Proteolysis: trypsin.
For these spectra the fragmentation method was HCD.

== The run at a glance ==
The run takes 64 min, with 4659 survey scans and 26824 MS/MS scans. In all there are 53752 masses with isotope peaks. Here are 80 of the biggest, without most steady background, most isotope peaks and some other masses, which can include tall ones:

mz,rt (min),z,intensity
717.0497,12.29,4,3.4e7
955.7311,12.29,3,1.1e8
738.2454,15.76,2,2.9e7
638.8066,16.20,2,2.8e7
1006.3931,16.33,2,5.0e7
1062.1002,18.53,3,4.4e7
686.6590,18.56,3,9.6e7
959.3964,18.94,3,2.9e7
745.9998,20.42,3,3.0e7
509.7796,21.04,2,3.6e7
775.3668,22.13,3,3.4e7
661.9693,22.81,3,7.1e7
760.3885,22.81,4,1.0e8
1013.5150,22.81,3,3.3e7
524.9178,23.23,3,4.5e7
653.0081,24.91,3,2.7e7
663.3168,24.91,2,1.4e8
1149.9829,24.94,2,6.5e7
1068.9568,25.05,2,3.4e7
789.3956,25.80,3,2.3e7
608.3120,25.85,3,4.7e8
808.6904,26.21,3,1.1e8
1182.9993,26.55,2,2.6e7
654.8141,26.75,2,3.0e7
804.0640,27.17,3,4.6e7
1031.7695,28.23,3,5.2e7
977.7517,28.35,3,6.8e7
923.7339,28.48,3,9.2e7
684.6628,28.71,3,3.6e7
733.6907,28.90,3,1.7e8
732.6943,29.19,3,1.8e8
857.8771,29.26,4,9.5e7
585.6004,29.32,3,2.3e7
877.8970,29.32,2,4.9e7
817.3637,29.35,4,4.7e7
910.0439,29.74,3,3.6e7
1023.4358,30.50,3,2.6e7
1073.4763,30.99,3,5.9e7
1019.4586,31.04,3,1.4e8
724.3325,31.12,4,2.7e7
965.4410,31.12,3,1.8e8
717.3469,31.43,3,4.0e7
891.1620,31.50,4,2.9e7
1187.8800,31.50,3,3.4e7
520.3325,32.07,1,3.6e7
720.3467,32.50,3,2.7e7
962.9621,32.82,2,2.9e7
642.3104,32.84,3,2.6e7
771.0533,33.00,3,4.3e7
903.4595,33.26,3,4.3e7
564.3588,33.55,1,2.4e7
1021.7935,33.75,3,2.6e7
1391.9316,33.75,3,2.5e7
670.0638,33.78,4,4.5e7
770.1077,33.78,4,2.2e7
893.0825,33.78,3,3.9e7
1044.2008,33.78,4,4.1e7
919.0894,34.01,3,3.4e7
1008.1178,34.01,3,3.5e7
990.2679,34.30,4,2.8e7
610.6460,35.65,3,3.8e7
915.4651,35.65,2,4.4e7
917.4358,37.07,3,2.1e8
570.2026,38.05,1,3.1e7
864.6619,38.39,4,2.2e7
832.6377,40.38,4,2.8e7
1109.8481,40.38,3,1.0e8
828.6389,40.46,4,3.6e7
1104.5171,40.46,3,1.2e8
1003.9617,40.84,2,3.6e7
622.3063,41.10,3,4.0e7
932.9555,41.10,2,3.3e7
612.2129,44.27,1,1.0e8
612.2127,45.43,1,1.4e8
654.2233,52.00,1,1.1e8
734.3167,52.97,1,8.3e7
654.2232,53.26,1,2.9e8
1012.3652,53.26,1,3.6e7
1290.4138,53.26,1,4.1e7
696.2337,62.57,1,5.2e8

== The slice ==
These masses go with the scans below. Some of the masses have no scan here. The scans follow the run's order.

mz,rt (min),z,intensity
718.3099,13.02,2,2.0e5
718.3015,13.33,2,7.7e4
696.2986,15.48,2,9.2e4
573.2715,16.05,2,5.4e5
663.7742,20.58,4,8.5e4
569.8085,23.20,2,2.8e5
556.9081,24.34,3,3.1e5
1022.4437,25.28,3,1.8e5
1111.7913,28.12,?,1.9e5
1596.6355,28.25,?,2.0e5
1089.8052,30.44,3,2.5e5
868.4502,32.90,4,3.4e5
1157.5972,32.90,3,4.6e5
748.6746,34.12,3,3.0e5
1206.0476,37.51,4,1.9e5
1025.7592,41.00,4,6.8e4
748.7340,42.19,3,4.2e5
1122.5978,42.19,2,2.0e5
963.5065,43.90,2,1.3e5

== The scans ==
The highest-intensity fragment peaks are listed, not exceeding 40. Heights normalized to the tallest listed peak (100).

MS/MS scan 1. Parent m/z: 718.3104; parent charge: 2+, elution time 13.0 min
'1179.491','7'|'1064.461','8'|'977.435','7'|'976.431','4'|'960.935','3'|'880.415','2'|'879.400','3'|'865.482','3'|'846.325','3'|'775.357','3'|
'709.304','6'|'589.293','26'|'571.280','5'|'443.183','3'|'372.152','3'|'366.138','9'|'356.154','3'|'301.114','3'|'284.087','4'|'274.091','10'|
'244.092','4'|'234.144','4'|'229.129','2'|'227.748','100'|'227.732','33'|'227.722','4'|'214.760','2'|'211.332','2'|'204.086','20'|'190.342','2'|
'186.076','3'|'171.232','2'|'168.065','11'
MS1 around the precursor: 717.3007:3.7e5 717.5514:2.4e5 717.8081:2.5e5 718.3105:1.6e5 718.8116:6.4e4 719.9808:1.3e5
Marked peaks: 234.144: y2 +SK; 589.293: y6; 775.357: y8 +GE; 976.431: y11 +GGS; 372.152: b4; 846.325: b10; 571.280: y6-H2O; 229.129: a3; 977.435: y11 isotope
Proposed sequence: AGQDSGGSGEPGSNSK at M+1
Certainty: 0.90

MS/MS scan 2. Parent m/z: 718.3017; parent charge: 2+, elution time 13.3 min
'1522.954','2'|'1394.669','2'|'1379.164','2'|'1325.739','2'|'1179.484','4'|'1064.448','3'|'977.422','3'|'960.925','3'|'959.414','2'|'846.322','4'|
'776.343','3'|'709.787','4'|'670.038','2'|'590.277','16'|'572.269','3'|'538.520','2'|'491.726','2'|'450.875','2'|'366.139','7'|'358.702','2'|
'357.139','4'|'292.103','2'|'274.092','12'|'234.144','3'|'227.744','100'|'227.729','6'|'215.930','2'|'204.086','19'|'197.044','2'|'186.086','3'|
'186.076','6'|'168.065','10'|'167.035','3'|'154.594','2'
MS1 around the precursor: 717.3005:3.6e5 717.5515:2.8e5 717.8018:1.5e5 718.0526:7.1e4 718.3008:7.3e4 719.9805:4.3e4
Marked peaks: 234.144: y2 +SK; 590.277: y6; 776.343: y8 +GE; 977.422: y11 +GGS; 1064.448: y12 +S; 1179.484: y13 +D; 846.322: b10; 572.269: y6-H2O; 959.414: y11-H2O; 709.787: precursor-NH3++
Proposed sequence: AGQDSGGSGEPGSN[+0.9840]SK
Certainty: 0.80

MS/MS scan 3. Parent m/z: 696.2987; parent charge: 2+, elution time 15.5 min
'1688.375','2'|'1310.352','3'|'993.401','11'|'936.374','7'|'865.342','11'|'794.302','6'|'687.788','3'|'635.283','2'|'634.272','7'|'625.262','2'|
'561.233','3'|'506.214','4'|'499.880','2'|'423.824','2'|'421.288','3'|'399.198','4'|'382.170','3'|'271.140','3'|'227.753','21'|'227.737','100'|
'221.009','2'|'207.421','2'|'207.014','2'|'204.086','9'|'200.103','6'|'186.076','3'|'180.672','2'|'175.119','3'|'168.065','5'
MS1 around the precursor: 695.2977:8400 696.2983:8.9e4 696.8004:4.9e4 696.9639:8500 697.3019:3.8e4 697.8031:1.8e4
Marked peaks: 175.119: y1 +R; 506.214: y4 +GC[+57.0215]N; 634.272: y6 +GA; 794.302: y7 +C[+57.0215]; 865.342: y8 +A; 936.374: y9 +A; 993.401: y10 +G; 561.233: y11++ +Q; 625.262: y13++ +GA; 200.103: b3 +AAG; 271.140: b4 +A; 399.198: b5 +Q; 382.170: b5-NH3; 687.788: precursor-NH3++
Proposed sequence: AAGAQGAAC[+57.0215]GAGC[+57.0215]NR
Certainty: 0.99

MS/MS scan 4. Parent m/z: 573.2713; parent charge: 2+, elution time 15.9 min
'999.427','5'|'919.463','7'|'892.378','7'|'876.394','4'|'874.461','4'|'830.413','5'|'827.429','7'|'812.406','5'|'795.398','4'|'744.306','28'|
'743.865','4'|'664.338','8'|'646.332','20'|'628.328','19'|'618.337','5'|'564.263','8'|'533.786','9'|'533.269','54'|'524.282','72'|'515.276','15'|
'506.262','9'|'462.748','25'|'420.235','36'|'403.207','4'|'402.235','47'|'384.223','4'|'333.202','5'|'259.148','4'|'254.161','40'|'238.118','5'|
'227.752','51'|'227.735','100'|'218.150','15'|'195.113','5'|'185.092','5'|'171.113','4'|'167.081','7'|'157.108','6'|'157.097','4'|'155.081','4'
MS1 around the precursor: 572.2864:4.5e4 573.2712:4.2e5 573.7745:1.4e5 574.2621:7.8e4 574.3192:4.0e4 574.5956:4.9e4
Marked peaks: 218.150: y2 +AK; 402.235: y4 +PS; 628.328: y6 +PE; 892.378: y8 +PS[+79.9663]; 254.161: b2 +RP; 744.306: b6; 999.427: b9 +PSA; 384.223: y4-H2O; 333.202: b3-H2O; 420.235: b4-H3PO4; 259.148: b5-H3PO4++; 646.332: b6-H3PO4; 830.413: b8-H3PO4; 524.282: precursor-H3PO4++; 564.263: precursor-H2O++; 157.097: int. PS-CO; 167.081: int. PS-H2O; 185.092: int. PS; 195.113: int. PP
Proposed sequence: RPPS[+79.9663]PEPSAK
Certainty: 0.95

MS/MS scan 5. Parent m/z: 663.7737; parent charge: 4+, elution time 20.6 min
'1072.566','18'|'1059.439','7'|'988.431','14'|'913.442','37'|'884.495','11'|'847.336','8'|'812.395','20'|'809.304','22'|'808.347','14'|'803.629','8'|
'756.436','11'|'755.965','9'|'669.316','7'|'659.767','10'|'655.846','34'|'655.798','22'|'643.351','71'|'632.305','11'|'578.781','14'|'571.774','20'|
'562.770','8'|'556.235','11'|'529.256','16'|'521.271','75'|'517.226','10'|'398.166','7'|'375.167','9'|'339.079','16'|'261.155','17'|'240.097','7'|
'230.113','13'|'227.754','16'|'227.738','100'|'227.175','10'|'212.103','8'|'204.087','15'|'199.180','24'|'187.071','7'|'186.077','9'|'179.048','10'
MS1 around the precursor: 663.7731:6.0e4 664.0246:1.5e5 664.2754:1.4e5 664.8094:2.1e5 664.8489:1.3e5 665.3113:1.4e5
Marked peaks: 529.256: y4; 1059.439: y9; 755.965: y19+++; 809.304: y20+++ +C[+57.0215]; 227.175: b2 +LL; 199.180: a2
Proposed sequence: LLC[+57.0215]GQHSC[+57.0215]ENPC[+57.0215]HAGNC[+57.0215]QPC[+57.0215]PR
Certainty: 0.60

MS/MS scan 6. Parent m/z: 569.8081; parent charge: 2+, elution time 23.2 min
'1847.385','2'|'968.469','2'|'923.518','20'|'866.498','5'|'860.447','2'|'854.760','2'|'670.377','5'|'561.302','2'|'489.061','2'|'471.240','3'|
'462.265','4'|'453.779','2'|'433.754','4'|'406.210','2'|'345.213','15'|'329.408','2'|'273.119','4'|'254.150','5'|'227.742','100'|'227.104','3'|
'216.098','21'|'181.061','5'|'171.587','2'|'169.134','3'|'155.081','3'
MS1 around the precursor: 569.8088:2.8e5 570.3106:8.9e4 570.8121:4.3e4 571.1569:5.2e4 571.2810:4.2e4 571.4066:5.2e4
Marked peaks: 345.213: y3 +PTK; 670.377: y6 +VPE; 866.498: y8 +PV; 433.754: y8++; 923.518: y9 +G; 462.265: y9++; 216.098: b2 +SQ; 273.119: b3 +G; 254.150: int. GPV
Proposed sequence: SQGPVVPEPTK
Certainty: 0.90

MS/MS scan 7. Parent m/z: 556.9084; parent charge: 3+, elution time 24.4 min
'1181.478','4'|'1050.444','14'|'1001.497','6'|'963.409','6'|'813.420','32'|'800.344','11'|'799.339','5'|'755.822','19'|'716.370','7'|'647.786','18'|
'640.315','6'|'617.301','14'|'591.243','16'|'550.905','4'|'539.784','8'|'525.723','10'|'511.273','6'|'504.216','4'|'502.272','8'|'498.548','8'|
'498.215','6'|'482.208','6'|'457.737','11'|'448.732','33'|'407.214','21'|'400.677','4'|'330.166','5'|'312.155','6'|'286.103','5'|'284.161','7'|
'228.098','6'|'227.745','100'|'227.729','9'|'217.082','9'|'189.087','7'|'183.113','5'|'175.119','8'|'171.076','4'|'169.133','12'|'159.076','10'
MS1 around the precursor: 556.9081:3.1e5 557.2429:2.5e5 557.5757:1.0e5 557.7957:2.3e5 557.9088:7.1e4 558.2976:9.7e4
Marked peaks: 175.119: y1 +R; 511.273: y4 +QHA; 640.315: y5 +E; 800.344: y6 +C[+57.0215]; 400.677: y6++; 963.409: y7 +Y; 482.208: y7++; 1050.444: y8 +S; 525.723: y8++; 1181.478: y9 +M; 591.243: y9++; 647.786: y10++ +L; 755.822: y12++ +SE; 504.216: y12+++; 799.339: y13++ +S; 159.076: b2 +AS; 228.098: b3-H2O; 550.905: precursor-H2O+++; 312.155: int. SEL-H2O; 330.166: int. SEL
Proposed sequence: ASSELMSYC[+57.0215]EQHAR
Certainty: 0.99
Probably co-isolated: ISTPVDVNNR (2+, m/z 557.80): 502.272: y4; 617.301: y5; 716.370: y6; 813.420: y7; 1001.497: y9

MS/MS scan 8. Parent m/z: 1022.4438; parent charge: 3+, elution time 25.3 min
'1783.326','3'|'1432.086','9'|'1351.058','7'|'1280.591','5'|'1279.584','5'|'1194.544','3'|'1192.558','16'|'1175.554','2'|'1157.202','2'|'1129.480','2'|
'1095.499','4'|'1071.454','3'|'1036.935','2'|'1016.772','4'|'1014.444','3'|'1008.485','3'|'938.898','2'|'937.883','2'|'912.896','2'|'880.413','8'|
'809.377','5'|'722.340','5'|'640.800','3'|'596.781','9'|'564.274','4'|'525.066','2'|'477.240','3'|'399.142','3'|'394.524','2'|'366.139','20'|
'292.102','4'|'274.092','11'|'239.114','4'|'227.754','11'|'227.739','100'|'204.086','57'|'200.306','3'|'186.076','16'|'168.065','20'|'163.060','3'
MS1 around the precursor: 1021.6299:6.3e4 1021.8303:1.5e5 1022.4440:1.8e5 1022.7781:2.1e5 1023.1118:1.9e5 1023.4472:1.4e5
Marked peaks: 477.240: y4; 564.274: y5 +S; 722.340: y7 +SA; 809.377: y8 +S; 880.413: y9 +A; 1008.485: y10 +Q; 1095.499: y11 +S; 1192.558: y12 +P; 596.781: y12++; 1279.584: y13 +S; 239.114: b2 +TH; 399.142: b3 +C[+57.0215]; 1016.772: precursor-NH3+++; 1280.591: y13 isotope
Proposed sequence: THC[+57.0215]LNNSVSSGTYSDYSPSQASSASSNTR
Certainty: 0.90

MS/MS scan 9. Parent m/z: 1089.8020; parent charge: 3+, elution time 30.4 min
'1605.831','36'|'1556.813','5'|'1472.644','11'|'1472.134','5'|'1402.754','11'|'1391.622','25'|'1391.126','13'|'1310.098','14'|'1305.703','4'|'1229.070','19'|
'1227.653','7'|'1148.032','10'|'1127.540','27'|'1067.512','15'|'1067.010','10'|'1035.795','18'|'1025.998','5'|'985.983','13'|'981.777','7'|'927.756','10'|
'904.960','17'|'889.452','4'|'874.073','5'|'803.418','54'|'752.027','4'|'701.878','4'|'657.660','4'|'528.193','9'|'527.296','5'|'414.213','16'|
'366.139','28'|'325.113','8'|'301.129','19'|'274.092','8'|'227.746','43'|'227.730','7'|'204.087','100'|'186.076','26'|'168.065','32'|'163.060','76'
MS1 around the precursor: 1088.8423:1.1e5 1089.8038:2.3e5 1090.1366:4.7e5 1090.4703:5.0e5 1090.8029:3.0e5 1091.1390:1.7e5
Marked peaks: 301.129: b2 +YH; 414.213: b3 +I; 527.296: b4 +I; 168.065: ox HexNAc-2H2O; 186.076: ox HexNAc-H2O; 204.087: ox HexNAc; 366.139: ox HexHexNAc; 528.193: ox Hex2HexNAc; 657.660: Y3+++; 701.878: Y0++; 803.418: Y1++; 904.960: Y2++; 985.983: Y3++; 1067.010: Y4++; 1148.032: Y5++; 1402.754: Y0; 1605.831: Y1; 1067.512: Y4++ isotope
Proposed sequence: YHIIVQLGNMSK, glycosylated (about 1865 Da of glycan, composition uncertain)
Certainty: 0.90

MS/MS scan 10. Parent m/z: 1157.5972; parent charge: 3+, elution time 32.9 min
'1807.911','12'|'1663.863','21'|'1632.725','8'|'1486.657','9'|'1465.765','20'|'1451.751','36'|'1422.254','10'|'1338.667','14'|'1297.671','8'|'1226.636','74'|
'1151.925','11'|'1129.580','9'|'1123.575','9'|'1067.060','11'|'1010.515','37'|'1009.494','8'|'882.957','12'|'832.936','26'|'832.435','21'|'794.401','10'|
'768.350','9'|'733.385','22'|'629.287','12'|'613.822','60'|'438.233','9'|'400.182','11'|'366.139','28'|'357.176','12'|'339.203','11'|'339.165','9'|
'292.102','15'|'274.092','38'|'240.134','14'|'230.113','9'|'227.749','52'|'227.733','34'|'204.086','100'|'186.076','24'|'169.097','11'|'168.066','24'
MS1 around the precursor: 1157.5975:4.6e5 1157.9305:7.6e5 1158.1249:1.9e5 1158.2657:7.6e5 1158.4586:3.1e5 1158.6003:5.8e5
Marked peaks: 1129.580: y10; 1226.636: y11 +P; 613.822: y11++; 1297.671: y12 +A; 1465.765: y14 +PA; 733.385: y14++; 1663.863: y16 +PT; 832.435: y16++; 882.957: y17++ +T; 1010.515: y20++ +PSA; 1067.060: y21++ +L; 230.113: b2 +TQ; 629.287: b6; 1338.667: b13; 1451.751: b14 +L; 1807.911: b18; 1151.925: precursor-NH3+++; 169.097: int. PA; 240.134: int. PAA; 339.203: int. QPL; 357.176: int. PSAT; 400.182: int. QPSS; 438.233: int. PTPAA; 832.936: y16++ isotope
Proposed sequence: TQPSSQPLQSGQVLPSATPTPAAPPTSQQELQAK
Certainty: 0.90

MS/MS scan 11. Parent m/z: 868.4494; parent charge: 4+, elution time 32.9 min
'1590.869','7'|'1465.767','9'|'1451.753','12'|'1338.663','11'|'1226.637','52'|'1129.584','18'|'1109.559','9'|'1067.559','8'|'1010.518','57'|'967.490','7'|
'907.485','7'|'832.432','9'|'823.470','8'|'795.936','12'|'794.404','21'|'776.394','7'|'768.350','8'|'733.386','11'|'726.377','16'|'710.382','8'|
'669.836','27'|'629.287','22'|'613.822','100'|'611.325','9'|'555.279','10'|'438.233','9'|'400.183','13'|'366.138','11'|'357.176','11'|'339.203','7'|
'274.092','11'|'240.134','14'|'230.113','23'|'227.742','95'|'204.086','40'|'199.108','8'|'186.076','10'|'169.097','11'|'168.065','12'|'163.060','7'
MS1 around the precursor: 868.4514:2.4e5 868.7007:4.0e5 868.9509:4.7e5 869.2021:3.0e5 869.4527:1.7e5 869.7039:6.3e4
The same neutral mass as scan 10, at another charge and at about the same time. Shared peaks include that scan's b14, y10, y11, y11++, y14, y14++, y16++ and y20++.
Marked peaks: 1129.584: y10; 1226.637: y11 +P; 613.822: y11++; 1465.767: y14 +PAA; 733.386: y14++; 832.432: y16++ +PT; 1010.518: y20++; 230.113: b2 +TQ; 629.287: b6; 967.490: b9 +PLQ; 1338.663: b13; 1451.753: b14 +L; 169.097: int. PA; 199.108: int. TP; 240.134: int. PAA; 339.203: int. QPL; 357.176: int. PSAT; 400.183: int. QPSS; 438.233: int. PTPAA; 555.279: int. PSATPT
Proposed sequence: TQPSSQPLQSGQVLPSATPTPAAPPTSQQELQAK
Certainty: 0.90

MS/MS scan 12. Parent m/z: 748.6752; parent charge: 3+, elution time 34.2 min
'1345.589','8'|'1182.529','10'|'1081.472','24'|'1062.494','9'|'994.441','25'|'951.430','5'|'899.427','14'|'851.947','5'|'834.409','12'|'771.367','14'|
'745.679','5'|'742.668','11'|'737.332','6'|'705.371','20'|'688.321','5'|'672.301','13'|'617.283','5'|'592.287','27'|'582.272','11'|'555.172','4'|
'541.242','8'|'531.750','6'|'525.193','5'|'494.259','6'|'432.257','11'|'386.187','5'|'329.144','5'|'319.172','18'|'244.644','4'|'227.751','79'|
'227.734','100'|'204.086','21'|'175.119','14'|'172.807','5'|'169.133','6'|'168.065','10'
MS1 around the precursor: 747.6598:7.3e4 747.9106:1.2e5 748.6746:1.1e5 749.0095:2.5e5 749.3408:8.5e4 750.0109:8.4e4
Marked peaks: 175.119: y1 +R; 319.172: y3 +GS; 432.257: y4 +L; 592.287: y5 +C[+57.0215]; 705.371: y6 +L; 834.409: y7 +E; 994.441: y8 +C[+57.0215]; 1081.472: y9 +S; 541.242: y9++; 1182.529: y10 +T; 1345.589: y11 +Y; 737.332: y12++ +Q; 672.301: b6; 771.367: b7 +V; 899.427: b8 +Q; 1062.494: b9 +Y; 494.259: b5-H2O; 169.133: a2; 742.668: precursor-H2O+++
Proposed sequence: VPVESC[+57.0215]VQYTSC[+57.0215]ELC[+57.0215]LGSR
Certainty: 0.99

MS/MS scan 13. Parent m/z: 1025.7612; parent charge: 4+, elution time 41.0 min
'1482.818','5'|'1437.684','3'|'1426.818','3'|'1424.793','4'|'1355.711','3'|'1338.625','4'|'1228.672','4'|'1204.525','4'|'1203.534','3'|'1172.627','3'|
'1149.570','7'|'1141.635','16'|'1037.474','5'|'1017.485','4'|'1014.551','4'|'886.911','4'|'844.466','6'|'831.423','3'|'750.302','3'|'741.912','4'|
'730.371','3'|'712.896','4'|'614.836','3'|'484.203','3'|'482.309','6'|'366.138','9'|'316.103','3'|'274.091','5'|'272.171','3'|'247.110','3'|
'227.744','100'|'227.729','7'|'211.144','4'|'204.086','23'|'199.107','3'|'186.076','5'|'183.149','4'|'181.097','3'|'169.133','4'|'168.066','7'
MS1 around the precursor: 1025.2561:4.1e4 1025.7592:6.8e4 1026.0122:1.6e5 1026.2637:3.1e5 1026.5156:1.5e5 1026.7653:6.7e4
Marked peaks: 272.171: y2 +PR; 482.309: y4 +PL; 844.466: y7 +SFQ; 1141.635: y10 +PTV; 1228.672: y11 +S; 614.836: y11++; 1424.793: y13 +PV; 712.896: y13++; 247.110: b4++; 750.302: b6 +QE; 1203.534: b11; 886.911: b17++; 1037.474: b20++ +DSV; 1338.625: b26++; 484.203: int. PEQE
Proposed sequence: EHPEQEPELGGPSTANVDSVPIATYGPVSPTVSFQPLPR
Certainty: 0.90

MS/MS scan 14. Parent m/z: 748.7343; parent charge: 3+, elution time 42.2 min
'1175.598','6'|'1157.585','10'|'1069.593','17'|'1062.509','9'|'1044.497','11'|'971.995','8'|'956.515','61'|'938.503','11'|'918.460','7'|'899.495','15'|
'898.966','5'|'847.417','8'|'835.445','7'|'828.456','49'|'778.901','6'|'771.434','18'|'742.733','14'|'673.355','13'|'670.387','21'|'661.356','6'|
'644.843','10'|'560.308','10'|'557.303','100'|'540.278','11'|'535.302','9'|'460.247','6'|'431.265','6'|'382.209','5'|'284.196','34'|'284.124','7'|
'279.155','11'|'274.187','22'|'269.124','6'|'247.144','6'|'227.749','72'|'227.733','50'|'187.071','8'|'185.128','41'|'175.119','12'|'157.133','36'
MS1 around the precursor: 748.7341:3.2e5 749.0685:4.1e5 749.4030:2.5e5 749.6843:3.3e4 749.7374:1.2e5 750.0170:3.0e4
Marked peaks: 175.119: y1 +R; 274.187: y2 +V; 460.247: y4 +GE; 557.303: y5 +P; 279.155: y5++; 670.387: y6 +L; 771.434: y7 +T; 828.456: y8 +G; 899.495: y9 +A; 956.515: y10 +G; 1069.593: y11 +L; 535.302: y11++; 185.128: b2 +AI; 284.196: b3 +V; 431.265: b4 +F; 560.308: b5 +E; 661.356: b6 +T; 847.417: b8 +GE; 918.460: b9 +A; 1062.509: b11 +GS; 1175.598: b12 +I; 540.278: y5-NH3; 938.503: y10-H2O; 971.995: y20-H2O++; 1044.497: b11-H2O; 1157.585: b12-H2O; 157.133: a2; 742.733: precursor-H2O+++; 187.071: int. GE; 247.144: int. VF; 284.124: int. PGE
Proposed sequence: AIVFETGEAGSILGAGTLPGEVR
Certainty: 0.99

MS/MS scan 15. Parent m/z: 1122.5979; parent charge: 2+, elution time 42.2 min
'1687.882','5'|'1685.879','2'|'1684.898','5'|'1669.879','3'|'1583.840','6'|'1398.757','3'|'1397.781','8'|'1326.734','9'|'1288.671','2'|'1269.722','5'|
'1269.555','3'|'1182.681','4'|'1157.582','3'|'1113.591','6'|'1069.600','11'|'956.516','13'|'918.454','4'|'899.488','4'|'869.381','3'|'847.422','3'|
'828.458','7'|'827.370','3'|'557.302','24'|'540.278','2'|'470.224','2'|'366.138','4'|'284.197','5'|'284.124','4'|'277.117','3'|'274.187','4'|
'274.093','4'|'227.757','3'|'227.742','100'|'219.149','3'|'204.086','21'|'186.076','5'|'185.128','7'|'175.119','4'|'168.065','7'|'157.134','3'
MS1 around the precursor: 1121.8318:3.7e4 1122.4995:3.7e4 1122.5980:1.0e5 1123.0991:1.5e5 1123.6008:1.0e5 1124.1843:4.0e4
The same neutral mass as scan 14, in a different charge state and at about the same time. Shared peaks include scan 14's b9, y1, y2, y5, y8, y9, y10 and y11.
Marked peaks: 175.119: y1 +R; 274.187: y2 +V; 557.302: y5 +PGE; 828.458: y8 +GTL; 899.488: y9 +A; 956.516: y10 +G; 1069.600: y11 +L; 1182.681: y12 +I; 1269.722: y13 +S; 1326.734: y14 +G; 1397.781: y15 +A; 1583.840: y17 +GE; 1684.898: y18 +T; 185.128: b2 +AI; 284.197: b3 +V; 847.422: b8; 918.454: b9 +A; 1288.671: b13; 1687.882: b18; 540.278: y5-NH3; 1157.582: b12-H2O; 1669.879: b18-H2O; 157.134: a2; 1113.591: precursor-H2O++; 277.117: int. FE; 284.124: int. PGE
Proposed sequence: AIVFETGEAGSILGAGTLPGEVR
Certainty: 0.99

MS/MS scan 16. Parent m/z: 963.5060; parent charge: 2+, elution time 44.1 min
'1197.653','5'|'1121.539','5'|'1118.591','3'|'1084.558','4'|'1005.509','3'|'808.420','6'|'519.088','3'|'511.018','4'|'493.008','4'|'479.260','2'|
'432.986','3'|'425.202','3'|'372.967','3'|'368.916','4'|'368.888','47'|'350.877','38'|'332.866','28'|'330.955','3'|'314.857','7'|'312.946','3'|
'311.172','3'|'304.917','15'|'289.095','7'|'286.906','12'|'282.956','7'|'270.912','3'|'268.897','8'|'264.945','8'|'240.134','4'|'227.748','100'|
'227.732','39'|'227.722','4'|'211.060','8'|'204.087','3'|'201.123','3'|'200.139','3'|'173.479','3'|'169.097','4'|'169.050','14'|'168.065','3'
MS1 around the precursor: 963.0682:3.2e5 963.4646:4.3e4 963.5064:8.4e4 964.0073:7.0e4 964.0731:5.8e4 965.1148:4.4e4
Marked peaks: 425.202: y3 +DYK; 808.420: y7; 1084.558: y9 +YL; 1197.653: y10 +L; 1005.509: b8; 1118.591: b9 +L; 201.123: a2
Proposed sequence: EVIC[+57.0215]QVLYLGNVIDYK
Certainty: 0.90

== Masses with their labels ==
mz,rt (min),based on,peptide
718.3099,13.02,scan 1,AGQDSGGSGEPGSNSK at M+1
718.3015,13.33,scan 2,AGQDSGGSGEPGSN[+0.9840]SK (uncertain)
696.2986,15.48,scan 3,AAGAQGAAC[+57.0215]GAGC[+57.0215]NR
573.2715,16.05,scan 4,RPPS[+79.9663]PEPSAK
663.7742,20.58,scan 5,LLC[+57.0215]GQHSC[+57.0215]ENPC[+57.0215]HAGNC[+57.0215]QPC[+57.0215]PR (uncertain)
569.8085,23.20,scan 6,SQGPVVPEPTK
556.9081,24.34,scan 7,ASSELMSYC[+57.0215]EQHAR
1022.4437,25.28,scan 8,THC[+57.0215]LNNSVSSGTYSDYSPSQASSASSNTR
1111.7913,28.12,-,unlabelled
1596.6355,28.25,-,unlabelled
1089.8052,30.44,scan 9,"YHIIVQLGNMSK with an N-glycan of about 1865 Da, composition not settled"
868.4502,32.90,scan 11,TQPSSQPLQSGQVLPSATPTPAAPPTSQQELQAK
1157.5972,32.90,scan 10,TQPSSQPLQSGQVLPSATPTPAAPPTSQQELQAK
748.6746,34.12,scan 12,VPVESC[+57.0215]VQYTSC[+57.0215]ELC[+57.0215]LGSR
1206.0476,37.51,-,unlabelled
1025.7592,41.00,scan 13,EHPEQEPELGGPSTANVDSVPIATYGPVSPTVSFQPLPR
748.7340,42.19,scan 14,AIVFETGEAGSILGAGTLPGEVR
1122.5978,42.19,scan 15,AIVFETGEAGSILGAGTLPGEVR
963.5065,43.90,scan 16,EVIC[+57.0215]QVLYLGNVIDYK